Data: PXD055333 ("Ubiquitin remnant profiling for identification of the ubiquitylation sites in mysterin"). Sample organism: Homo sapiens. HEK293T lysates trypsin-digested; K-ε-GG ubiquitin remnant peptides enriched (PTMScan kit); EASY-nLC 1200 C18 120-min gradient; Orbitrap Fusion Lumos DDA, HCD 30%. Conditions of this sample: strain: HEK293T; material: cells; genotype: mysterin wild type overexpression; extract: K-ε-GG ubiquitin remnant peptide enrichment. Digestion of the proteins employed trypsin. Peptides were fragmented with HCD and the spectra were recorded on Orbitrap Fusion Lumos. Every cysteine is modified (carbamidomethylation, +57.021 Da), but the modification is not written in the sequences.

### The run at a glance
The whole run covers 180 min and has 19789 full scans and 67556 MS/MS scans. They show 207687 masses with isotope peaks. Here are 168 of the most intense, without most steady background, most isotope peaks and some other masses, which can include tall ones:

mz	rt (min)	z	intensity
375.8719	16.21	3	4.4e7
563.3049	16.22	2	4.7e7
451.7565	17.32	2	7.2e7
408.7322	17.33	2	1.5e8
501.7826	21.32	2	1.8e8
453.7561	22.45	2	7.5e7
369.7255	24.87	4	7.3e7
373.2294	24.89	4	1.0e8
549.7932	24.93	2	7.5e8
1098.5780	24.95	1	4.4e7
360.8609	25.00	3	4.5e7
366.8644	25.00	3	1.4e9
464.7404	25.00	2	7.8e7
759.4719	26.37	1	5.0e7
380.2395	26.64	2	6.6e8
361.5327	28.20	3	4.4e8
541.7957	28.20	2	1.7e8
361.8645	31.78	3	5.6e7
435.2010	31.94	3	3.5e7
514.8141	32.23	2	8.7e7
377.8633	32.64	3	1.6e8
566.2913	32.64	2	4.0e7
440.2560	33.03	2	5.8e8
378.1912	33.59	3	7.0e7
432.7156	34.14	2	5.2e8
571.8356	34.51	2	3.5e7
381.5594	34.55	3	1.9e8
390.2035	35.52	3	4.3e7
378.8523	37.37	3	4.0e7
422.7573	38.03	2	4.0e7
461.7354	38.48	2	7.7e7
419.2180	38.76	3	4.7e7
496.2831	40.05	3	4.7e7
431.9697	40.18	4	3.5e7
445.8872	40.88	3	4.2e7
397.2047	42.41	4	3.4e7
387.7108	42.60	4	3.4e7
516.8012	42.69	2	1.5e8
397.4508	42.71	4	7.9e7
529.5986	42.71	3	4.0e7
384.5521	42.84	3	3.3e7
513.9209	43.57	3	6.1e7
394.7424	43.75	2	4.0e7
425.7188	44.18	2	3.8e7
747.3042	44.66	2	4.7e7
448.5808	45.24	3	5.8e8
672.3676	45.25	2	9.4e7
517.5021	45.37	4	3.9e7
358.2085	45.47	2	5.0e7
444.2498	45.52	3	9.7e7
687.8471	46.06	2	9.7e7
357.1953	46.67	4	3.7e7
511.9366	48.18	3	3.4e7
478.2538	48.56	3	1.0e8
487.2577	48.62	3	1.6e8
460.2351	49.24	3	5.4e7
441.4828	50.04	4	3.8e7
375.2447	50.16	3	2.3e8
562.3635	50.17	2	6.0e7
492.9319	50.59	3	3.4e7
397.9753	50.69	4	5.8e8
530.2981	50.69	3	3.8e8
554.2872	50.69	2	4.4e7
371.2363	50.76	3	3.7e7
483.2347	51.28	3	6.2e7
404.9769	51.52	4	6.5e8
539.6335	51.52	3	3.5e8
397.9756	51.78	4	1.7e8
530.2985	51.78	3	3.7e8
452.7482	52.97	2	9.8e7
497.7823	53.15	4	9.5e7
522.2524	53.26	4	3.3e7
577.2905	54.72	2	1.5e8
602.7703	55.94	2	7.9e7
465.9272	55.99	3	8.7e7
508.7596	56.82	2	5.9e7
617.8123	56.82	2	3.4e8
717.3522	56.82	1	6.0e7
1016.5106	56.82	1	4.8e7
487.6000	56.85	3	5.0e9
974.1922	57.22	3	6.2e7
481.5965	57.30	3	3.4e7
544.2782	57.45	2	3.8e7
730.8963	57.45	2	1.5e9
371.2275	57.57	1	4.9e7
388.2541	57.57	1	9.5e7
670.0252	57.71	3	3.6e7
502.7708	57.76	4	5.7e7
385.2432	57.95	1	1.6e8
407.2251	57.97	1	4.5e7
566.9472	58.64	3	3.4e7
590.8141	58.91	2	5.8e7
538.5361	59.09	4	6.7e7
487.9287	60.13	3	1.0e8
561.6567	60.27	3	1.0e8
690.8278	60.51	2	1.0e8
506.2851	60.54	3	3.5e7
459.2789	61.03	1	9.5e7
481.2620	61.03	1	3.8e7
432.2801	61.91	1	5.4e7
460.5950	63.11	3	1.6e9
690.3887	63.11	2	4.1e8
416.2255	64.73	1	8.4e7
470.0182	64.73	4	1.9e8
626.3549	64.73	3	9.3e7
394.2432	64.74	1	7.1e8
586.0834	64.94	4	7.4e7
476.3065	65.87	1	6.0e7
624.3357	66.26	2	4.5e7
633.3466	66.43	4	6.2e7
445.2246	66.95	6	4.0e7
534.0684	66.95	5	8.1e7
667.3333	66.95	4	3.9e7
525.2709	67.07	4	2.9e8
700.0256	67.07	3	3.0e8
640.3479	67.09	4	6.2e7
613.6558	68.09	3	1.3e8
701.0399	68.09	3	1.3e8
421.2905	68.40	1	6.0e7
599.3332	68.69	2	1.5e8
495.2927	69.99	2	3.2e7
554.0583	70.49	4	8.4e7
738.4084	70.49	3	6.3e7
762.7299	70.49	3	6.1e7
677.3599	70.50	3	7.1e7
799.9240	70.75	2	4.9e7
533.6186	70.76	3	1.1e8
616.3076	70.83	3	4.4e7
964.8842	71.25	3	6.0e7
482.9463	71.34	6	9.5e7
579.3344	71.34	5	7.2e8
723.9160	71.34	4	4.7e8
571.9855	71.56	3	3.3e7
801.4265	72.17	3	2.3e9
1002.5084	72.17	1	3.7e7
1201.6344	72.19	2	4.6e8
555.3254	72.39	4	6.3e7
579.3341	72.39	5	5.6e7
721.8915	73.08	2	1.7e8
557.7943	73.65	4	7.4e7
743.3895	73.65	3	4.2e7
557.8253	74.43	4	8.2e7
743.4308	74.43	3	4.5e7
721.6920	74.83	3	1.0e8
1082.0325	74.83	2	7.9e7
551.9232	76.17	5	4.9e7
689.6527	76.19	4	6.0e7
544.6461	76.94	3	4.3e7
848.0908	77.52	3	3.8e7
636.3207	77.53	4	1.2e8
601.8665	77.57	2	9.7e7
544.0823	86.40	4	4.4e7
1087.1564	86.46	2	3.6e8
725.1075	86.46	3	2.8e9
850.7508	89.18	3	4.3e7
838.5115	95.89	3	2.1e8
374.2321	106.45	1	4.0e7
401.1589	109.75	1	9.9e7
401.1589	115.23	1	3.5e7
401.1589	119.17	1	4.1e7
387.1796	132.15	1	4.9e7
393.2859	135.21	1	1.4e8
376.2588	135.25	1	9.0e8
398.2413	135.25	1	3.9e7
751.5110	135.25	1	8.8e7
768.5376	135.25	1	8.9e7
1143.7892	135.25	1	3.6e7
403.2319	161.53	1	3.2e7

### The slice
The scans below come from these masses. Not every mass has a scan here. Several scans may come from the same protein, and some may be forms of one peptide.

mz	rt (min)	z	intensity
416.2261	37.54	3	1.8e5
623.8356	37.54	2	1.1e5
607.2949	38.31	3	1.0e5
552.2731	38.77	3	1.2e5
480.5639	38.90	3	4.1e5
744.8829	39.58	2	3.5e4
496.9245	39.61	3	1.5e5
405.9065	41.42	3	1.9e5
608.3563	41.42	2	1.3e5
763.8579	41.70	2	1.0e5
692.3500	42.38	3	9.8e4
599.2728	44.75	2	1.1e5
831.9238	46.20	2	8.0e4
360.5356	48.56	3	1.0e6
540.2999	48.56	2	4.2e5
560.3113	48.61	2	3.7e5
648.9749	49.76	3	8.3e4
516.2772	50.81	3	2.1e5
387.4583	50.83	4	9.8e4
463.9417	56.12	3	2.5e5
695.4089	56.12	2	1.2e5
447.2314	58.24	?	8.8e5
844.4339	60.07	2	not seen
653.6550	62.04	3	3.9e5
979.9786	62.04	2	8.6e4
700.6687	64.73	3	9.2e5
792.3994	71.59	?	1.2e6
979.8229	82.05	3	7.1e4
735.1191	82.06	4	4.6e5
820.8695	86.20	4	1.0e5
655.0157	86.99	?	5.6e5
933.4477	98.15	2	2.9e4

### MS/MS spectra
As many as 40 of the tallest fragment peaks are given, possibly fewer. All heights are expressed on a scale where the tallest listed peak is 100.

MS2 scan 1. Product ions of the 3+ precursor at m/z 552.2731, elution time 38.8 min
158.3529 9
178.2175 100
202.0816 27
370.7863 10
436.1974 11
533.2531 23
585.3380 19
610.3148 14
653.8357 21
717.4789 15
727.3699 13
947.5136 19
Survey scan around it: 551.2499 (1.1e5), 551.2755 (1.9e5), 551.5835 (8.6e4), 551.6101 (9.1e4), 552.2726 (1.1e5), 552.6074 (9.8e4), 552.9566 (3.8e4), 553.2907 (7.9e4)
Marked peaks: 202.0816 b2, 610.3148 y10^2, 653.8357 y11^2, 727.3699 y12^2, 947.5136 y7
Likeliest peptide: SNFSNSADDIK[GG]SKK
Match confidence: about even, 40%
Lower-ranked matches: SNFSNSADDIKSK[GG]K [about even, 40%]

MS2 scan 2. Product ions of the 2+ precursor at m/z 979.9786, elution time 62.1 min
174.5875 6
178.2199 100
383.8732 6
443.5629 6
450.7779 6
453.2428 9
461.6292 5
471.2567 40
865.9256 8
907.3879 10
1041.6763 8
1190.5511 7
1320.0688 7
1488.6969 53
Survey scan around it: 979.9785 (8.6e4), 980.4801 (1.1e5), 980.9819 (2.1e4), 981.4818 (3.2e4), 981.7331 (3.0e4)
Marked peaks: 453.2428 b3-H2O, 471.2567 b3, 865.9256 y14^2, 907.3879 y7, 1190.5511 y10, 1488.6969 y13
Likeliest peptide: DLK[GG]PSNLAVNEDCELK
Match confidence: highly likely, 90%

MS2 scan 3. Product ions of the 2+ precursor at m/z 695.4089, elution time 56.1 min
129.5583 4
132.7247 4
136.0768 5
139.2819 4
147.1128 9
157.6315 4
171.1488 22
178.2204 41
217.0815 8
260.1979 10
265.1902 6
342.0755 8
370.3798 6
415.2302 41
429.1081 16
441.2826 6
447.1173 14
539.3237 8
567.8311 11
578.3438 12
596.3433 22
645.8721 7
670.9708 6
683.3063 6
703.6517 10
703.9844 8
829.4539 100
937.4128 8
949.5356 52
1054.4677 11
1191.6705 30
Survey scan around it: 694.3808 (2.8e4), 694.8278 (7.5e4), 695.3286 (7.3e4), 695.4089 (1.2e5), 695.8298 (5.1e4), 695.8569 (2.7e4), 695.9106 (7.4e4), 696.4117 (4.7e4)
Marked peaks: 136.0768 Y immonium, 147.1128 y1, 171.1488 a2, 260.1979 y2, 441.2826 b3, 596.3433 y9^2, 645.8721 y10^2, 949.5356 y8, 1191.6705 y9
Likeliest peptide: VVK[GG]GQVEYLLK
Match confidence: almost certain, 99%

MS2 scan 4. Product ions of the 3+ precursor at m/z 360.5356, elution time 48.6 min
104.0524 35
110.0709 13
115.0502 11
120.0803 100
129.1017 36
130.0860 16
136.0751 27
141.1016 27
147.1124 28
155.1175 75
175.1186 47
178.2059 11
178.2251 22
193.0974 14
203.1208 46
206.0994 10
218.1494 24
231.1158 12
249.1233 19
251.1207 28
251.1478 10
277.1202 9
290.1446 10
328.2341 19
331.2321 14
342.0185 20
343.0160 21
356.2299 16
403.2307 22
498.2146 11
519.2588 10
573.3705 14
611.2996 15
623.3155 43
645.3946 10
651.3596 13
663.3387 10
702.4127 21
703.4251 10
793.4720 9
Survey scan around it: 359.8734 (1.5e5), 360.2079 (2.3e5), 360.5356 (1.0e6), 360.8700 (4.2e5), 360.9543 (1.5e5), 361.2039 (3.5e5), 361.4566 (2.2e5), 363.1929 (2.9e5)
Marked peaks: 104.0524 M immonium, 120.0803 F immonium, 129.1017 y1-H2O, 130.0860 y1-NH3, 147.1124 y1, 203.1208 a2, 218.1494 y2, 231.1158 b2, 331.2321 y3, 519.2588 int. FEK[GG], 573.3705 y4, 702.4127 y5
Likeliest peptide: VMFEK[GG]IAK
Match confidence: almost certain, 99%

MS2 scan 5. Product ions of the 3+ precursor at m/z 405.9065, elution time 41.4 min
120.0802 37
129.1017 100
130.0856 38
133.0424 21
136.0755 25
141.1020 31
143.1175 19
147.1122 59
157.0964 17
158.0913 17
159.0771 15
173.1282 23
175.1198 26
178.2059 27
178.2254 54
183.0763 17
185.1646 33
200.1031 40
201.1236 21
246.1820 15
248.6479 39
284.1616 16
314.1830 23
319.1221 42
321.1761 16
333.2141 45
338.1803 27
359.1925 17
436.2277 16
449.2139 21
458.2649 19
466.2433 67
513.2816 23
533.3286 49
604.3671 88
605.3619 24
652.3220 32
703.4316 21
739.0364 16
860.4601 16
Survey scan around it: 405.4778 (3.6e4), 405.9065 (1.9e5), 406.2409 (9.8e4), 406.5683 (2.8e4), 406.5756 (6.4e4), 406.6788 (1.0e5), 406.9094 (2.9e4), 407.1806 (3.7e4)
Marked peaks: 129.1017 y1-H2O, 130.0856 y1-NH3, 147.1122 y1, 183.0763 b2-NH3, 200.1031 b2, 246.1820 y2, 333.2141 y3, 359.1925 int. ASLS, 513.2816 b4, 533.3286 y5, 604.3671 y6, 703.4316 y7
Likeliest peptide: AQK[GG]AVASLSVK
Match confidence: almost certain, 99%

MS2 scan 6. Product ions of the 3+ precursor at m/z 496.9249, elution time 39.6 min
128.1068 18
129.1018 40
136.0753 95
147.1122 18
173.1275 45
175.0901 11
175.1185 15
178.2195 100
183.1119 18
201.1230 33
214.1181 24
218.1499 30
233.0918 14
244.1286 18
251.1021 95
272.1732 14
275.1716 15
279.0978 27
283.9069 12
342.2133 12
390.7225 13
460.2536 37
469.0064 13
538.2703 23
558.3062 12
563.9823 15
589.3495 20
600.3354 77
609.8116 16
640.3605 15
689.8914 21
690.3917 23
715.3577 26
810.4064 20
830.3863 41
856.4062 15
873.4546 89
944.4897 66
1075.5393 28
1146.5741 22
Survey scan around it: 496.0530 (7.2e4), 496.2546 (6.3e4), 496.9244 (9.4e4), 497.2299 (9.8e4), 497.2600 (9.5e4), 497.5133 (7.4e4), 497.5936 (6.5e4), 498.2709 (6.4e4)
Marked peaks: 173.1275 a2, 175.1185 y1, 183.1119 b2-H2O, 201.1230 b2, 214.1181 int. AAA, 244.1286 int. TAA, 272.1732 y2, 460.2536 y4, 538.2703 y9^2, 873.4546 y7, 944.4897 y8, 1075.5393 y9, 1146.5741 y10
Likeliest peptide: VTAAAMAGNK[GG]STPR
Match confidence: almost certain, 99%

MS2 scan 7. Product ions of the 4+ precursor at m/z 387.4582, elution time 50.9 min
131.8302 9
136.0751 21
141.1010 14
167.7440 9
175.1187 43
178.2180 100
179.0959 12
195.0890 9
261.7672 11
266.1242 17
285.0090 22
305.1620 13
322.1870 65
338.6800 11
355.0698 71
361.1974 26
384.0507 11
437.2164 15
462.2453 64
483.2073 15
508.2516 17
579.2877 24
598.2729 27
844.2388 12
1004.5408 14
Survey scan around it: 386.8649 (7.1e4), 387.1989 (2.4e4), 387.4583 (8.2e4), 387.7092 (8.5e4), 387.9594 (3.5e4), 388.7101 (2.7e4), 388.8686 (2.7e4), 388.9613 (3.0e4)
Marked peaks: 136.0751 Y immonium, 175.1187 y1, 305.1620 y2-NH3, 322.1870 y2, 361.1974 b3-H2O, 437.2164 y3, 508.2516 y4, 579.2877 y5
Likeliest peptide: LQHYAK[GG]IAADFR
Match confidence: highly likely, 90%

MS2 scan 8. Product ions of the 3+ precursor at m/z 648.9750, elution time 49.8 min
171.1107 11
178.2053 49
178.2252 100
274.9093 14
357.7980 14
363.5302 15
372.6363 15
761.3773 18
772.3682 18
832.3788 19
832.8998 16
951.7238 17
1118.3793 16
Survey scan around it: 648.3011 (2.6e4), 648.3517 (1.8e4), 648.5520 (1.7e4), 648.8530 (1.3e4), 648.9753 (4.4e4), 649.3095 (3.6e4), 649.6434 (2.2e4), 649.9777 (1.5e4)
Marked peaks: 761.3773 y5, 772.3682 b6
Likeliest peptide: LTWHAYPEDAENK[GG]EK
Match confidence: about even, 55%
Lower-ranked matches: LTWHAYPEDAENKEK[GG] [less likely, 5%]

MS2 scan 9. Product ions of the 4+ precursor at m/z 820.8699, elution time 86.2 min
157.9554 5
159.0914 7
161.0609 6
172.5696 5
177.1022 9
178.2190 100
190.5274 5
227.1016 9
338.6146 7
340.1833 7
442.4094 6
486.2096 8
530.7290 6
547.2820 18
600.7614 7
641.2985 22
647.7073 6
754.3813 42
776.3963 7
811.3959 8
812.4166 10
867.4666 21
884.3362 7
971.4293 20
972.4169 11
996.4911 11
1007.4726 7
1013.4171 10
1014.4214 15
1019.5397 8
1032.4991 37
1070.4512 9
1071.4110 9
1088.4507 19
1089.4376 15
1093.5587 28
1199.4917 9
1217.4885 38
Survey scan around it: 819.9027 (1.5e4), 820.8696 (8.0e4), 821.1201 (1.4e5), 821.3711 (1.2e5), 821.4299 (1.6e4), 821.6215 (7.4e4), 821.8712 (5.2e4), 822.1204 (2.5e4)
Marked peaks: 159.0914 W immonium, 177.1022 a2, 227.1016 int. EP, 547.2820 y9^2, 641.2985 y5, 754.3813 y6, 811.3959 int. PEK[GG]NLD, 867.4666 y7, 884.3362 b8-H2O, 996.4911 y8, 1014.4214 b16^2, 1032.4991 y16^2, 1070.4512 b9-H2O, 1071.4110 b9-NH3, 1088.4507 b9, 1093.5587 y9, 1199.4917 b10-H2O, 1217.4885 b10
Likeliest peptide: GFSEEHNTWEPEK[GG]NLDCPELISEFMK
Match confidence: highly likely, 90%

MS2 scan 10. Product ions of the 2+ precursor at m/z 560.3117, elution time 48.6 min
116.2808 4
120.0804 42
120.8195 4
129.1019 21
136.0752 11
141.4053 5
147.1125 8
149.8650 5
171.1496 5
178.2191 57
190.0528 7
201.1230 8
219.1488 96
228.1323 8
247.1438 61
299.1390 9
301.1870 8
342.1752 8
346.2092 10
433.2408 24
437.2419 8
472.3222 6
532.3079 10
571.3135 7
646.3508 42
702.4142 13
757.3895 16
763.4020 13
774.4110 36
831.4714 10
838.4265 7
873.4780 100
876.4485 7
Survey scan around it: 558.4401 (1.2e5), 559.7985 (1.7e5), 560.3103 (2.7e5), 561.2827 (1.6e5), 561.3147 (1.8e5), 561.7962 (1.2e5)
Marked peaks: 120.0804 F immonium, 129.1019 y1-H2O, 147.1125 y1, 219.1488 a2, 228.1323 int. VQ, 247.1438 b2, 342.1752 int. VQN, 346.2092 b3, 433.2408 y4, 437.2419 y8^2, 532.3079 y5, 646.3508 y6, 757.3895 b7-NH3, 774.4110 b7, 873.4780 y8
Likeliest peptide: FVVQNVSAQK
Match confidence: almost certain, 99%

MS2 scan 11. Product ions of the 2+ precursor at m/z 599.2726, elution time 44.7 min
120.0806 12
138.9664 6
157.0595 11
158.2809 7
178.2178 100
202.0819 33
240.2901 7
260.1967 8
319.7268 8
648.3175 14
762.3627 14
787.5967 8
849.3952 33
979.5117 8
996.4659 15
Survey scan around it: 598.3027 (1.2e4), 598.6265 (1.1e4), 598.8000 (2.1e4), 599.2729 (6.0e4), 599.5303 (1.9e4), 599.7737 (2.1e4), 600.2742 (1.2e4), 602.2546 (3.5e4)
Marked peaks: 120.0806 F immonium, 202.0819 b2, 260.1967 y2, 648.3175 y6, 762.3627 y7, 849.3952 y8, 996.4659 y9
Likeliest peptide: SNFSNSADDIK
Match confidence: almost certain, 99%

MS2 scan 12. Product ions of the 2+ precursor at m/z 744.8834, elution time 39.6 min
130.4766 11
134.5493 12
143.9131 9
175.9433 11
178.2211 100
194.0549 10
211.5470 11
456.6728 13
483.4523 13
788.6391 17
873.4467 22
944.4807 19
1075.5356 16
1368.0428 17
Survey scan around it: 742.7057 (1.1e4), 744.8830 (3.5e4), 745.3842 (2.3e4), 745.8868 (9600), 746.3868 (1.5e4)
Same neutral mass as scan 6, at another charge and at about the same time. The peaks in common include scan 6's y7, y8 and y9.
Marked peaks: 873.4467 y7, 944.4807 y8, 1075.5356 y9
Likeliest peptide: VTAAAMAGNK[GG]STPR
Match confidence: about even, 60%

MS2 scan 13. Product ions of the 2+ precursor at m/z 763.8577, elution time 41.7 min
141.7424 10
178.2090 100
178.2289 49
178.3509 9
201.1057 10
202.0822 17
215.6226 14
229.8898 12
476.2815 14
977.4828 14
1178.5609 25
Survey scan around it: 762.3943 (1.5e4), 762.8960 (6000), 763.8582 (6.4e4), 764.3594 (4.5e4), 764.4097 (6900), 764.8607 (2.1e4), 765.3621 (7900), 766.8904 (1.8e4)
Relative to scan 11, this peptide measures about 329.17 Da heavier. Shared peaks include scan 11's b2. Moved by the same mass: scan 11's y6 to 977.4828 (y8 here), y8 to 1178.5609 (y10 here).
Marked peaks: 202.0822 b2, 476.2815 y3, 977.4828 y8, 1178.5609 y10
Likeliest peptide: SNFSNSADDIK[GG]SK
Match confidence: more likely than not, 80%
Lower-ranked matches: SNFSNSADDIKSK[GG] [less likely, 5%]

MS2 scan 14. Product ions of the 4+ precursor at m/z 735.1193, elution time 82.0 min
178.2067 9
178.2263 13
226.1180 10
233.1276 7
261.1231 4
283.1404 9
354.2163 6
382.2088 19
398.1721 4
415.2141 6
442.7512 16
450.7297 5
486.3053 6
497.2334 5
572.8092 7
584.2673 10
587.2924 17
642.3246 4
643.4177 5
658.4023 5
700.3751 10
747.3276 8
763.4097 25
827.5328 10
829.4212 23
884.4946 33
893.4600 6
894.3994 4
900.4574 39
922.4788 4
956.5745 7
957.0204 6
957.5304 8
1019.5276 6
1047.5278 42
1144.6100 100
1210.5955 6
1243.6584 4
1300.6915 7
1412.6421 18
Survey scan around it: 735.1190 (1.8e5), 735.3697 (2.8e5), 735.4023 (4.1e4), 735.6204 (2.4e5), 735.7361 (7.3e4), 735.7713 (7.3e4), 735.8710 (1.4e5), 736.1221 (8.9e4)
Marked peaks: 226.1180 int. PQ, 233.1276 int. PY-CO, 261.1231 int. PY, 283.1404 int. PQG, 382.2088 y9^3, 398.1721 int. FYS, 415.2141 b7^2, 442.7512 y7^2, 450.7297 b8^2, 572.8092 y9^2, 587.2924 b5, 642.3246 int. PQGVPY, 658.4023 y5, 700.3751 b6, 763.4097 y13^2, 829.4212 b7, 884.4946 y7, 900.4574 b8, 1019.5276 a9, 1047.5278 b9, 1144.6100 y9, 1210.5955 b10, 1300.6915 y11, 1412.6421 b12
Likeliest peptide: RGPFELEAFYSDPQGVPYPEAK[GG]IGR
Match confidence: almost certain, 99%

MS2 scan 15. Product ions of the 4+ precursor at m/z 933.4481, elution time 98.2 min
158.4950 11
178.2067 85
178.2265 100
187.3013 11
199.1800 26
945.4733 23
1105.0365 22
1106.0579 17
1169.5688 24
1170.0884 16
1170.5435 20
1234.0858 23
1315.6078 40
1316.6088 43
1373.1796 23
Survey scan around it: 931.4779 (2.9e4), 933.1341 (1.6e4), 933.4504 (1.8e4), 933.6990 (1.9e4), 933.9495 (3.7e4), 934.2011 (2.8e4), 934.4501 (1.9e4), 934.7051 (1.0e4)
Marked peaks: 199.1800 a2, 1105.0365 y18^2, 1169.5688 y19^2, 1234.0858 y20^2, 1315.6078 y21^2
Likeliest peptide: LLTETEDWLYEEGEDQAK[GG]QAYVDKLEELMK
Match confidence: less likely, 30%
Lower-ranked matches: LLTETEDWLYEEGEDQAKQAYVDK[GG]LEELMK [less likely, 20%]; LLTETEDWLYEEGEDQAKQAYVDKLEELMK[GG] [less likely, 10%]

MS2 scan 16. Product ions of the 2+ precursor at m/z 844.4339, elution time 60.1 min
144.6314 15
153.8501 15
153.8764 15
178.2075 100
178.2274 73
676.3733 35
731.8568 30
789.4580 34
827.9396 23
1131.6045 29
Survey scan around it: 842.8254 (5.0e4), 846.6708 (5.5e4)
Marked peaks: 676.3733 y5, 789.4580 y6, 1131.6045 y9
Likeliest peptide: ELENANDLLSATK[GG]R
Match confidence: about even, 60%

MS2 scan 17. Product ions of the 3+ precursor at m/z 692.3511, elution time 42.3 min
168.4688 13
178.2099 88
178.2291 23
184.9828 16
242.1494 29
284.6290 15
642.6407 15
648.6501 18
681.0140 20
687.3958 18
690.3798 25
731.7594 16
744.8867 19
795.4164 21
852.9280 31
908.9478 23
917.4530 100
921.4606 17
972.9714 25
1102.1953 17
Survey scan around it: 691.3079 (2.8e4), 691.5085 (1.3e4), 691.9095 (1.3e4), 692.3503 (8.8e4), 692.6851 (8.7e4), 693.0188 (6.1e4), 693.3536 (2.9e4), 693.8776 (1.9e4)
Marked peaks: 242.1494 b2, 690.3798 y6, 744.8867 y12^2, 795.4164 y13^2, 852.9280 y14^2, 908.9478 y15-NH3^2, 917.4530 y15^2, 972.9714 y16-NH3^2
Likeliest peptide: LQEDTDK[GG]ANKQSSVLER
Match confidence: about even, 50%
Lower-ranked matches: LQEDTDKANK[GG]QSSVLER [about even, 40%]

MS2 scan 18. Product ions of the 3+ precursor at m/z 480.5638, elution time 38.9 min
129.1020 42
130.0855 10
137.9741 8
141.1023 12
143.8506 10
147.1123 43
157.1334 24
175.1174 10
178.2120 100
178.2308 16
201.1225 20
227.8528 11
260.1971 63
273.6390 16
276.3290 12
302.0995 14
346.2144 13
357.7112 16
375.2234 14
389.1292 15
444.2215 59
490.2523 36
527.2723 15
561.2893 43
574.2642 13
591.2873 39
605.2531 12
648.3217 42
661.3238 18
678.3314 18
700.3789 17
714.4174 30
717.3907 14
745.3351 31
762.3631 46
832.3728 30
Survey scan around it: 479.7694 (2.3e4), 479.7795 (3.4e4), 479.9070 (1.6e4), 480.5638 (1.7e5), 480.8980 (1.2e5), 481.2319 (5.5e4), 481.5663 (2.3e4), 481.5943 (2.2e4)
Relative to scan 11, the neutral mass is about 242.14 Da heavier. Recurring here: that scan's y2, y6 and y7. Shifted by that mass: that scan's b2 to 444.2215 (b3 here).
Marked peaks: 129.1020 y1-H2O, 130.0855 y1-NH3, 147.1123 y1, 260.1971 y2, 302.0995 int. ADD, 375.2234 y3, 389.1292 int. SADD, 444.2215 b3, 490.2523 y4, 561.2893 y5, 574.2642 b4-NH3, 591.2873 b4, 648.3217 y6, 745.3351 y7-NH3, 762.3631 y7, 832.3728 y8-NH3
Likeliest peptide: K[GG]SNFSNSADDIK
Match confidence: almost certain, 99%

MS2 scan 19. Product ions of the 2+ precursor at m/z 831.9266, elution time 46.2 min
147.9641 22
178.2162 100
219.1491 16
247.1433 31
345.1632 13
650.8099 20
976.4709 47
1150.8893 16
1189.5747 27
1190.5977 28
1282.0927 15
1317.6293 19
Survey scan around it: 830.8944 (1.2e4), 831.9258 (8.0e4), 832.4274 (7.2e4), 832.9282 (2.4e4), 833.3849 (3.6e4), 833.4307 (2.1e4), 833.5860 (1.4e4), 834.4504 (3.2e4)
Against scan 10, the neutral mass is about 543.23 Da heavier. Recurring here: scan 10's b2. Shifted by that mass: scan 10's y4 to 976.4709 (y8 here), y6 to 1189.5747 (y10 here).
Marked peaks: 219.1491 a2, 247.1433 b2, 650.8099 y11-NH3^2, 976.4709 y8, 1189.5747 y10, 1317.6293 y11
Likeliest peptide: FVVQNVSAQK[GG]DGEK
Match confidence: more likely than not, 75%
Lower-ranked matches: FVVQNVSAQKDGEK[GG] [less likely, 15%]

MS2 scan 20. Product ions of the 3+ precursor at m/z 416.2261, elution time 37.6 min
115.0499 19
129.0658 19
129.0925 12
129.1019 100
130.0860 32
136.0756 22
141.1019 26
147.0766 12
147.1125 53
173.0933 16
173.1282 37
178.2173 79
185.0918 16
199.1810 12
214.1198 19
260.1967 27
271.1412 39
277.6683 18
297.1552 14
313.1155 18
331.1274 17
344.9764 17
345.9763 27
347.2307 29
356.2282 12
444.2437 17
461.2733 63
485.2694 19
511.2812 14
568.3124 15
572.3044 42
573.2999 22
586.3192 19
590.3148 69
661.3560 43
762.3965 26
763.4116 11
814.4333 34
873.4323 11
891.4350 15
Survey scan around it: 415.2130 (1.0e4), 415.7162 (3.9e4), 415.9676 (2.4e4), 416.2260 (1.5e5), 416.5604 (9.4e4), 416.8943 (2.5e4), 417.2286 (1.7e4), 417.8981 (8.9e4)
Marked peaks: 129.1019 y1-H2O, 130.0860 y1-NH3, 147.1125 y1, 173.0933 int. TA, 260.1967 y2, 313.1155 int. ENS-H2O, 331.1274 int. ENS, 347.2307 y3, 356.2282 b2, 444.2437 y4-NH3, 461.2733 y4, 485.2694 b3, 568.3124 b4-H2O, 572.3044 y5-H2O, 586.3192 b4, 590.3148 y5, 661.3560 y6, 762.3965 y7, 873.4323 y8-H2O, 891.4350 y8
Likeliest peptide: LK[GG]ETAENSLK
Match confidence: almost certain, 99%

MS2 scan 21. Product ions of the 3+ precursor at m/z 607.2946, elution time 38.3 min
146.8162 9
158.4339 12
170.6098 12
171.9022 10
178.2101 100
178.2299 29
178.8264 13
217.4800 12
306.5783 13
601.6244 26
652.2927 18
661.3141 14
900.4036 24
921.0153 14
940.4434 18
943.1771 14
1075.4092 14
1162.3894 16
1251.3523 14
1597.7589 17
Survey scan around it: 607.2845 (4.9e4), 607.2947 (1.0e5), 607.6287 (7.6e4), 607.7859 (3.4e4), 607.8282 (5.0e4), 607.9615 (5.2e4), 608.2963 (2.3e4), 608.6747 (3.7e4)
Marked peaks: 601.6244 prec-NH3^3, 652.2927 y6, 661.3141 y12^2, 900.4036 y8
Likeliest peptide: QK[GG]QNLGHFTSDTSSR
Match confidence: about even, 60%

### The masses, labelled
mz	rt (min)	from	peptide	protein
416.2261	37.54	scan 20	LK[GG]ETAENSLK	HSPH1
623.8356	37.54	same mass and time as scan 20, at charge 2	LK[GG]ETAENSLK	HSPH1
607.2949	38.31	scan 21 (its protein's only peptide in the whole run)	QK[GG]QNLGHFTSDTSSR (uncertain)	TMEFF1, if the peptide is right (rests on one peptide)
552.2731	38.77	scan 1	SNFSNSADDIK[GG]SKK (site uncertain)	CBX5
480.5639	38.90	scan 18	K[GG]SNFSNSADDIK	CBX5
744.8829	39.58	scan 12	VTAAAMAGNK[GG]STPR (uncertain)	TPR, if the peptide is right
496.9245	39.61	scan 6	VTAAAMAGNK[GG]STPR	TPR
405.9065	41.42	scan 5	AQK[GG]AVASLSVK	TPR
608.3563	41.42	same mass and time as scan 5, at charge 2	AQK[GG]AVASLSVK	TPR
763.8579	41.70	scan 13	SNFSNSADDIK[GG]SK (site uncertain)	CBX5
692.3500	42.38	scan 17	LQEDTDK[GG]ANKQSSVLER (site uncertain)	TPR
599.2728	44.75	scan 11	SNFSNSADDIK	CBX5
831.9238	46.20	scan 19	FVVQNVSAQK[GG]DGEK (site uncertain)	HSPH1
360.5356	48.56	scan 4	VMFEK[GG]IAK	NIP7
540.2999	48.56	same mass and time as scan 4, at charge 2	VMFEK[GG]IAK	NIP7
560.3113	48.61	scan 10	FVVQNVSAQK	HSPH1
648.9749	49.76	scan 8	LTWHAYPEDAENK[GG]EK (uncertain)	CBX5, if the peptide is right
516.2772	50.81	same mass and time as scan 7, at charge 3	LQHYAK[GG]IAADFR	HSPH1
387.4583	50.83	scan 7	LQHYAK[GG]IAADFR	HSPH1
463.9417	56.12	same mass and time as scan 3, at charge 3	VVK[GG]GQVEYLLK	CBX5
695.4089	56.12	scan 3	VVK[GG]GQVEYLLK	CBX5
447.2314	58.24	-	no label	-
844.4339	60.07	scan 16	ELENANDLLSATK[GG]R (uncertain)	TPR, if the peptide is right
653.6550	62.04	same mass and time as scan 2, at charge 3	DLK[GG]PSNLAVNEDCELK	MAPK14
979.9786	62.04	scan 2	DLK[GG]PSNLAVNEDCELK	MAPK14
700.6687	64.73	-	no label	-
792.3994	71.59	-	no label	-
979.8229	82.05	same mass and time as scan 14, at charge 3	RGPFELEAFYSDPQGVPYPEAK[GG]IGR	HSPH1
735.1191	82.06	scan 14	RGPFELEAFYSDPQGVPYPEAK[GG]IGR	HSPH1
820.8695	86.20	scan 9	GFSEEHNTWEPEK[GG]NLDCPELISEFMK	CBX5
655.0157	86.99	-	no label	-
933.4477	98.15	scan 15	LLTETEDWLYEEGEDQAK[GG]QAYVDKLEELMK (only a guess)	HSPH1, if the peptide is right

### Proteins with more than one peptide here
- Scans 1, 3, 9, 11, 13 and 18: 6 peptides of Chromobox protein homolog 5 (CBX5, P45973). These scans cover residues 30-40, 43-68 and 91-105 of its 191 residues. Scan 8 may belong here too.
- Scans 5, 6 and 17: 3 peptides of Nucleoprotein TPR (TPR, P12270). These scans cover residues 447-457, 468-484 and 1681-1694 of its 2363 residues. Scans 12 and 16 may belong here too.
- Scans 7, 10, 14, 19 and 20: 5 peptides of Heat shock protein 105 kDa (HSPH1, Q92598). These scans cover residues 125-134, 437-475 and 723-734 of its 858 residues. Scan 15 may belong here too.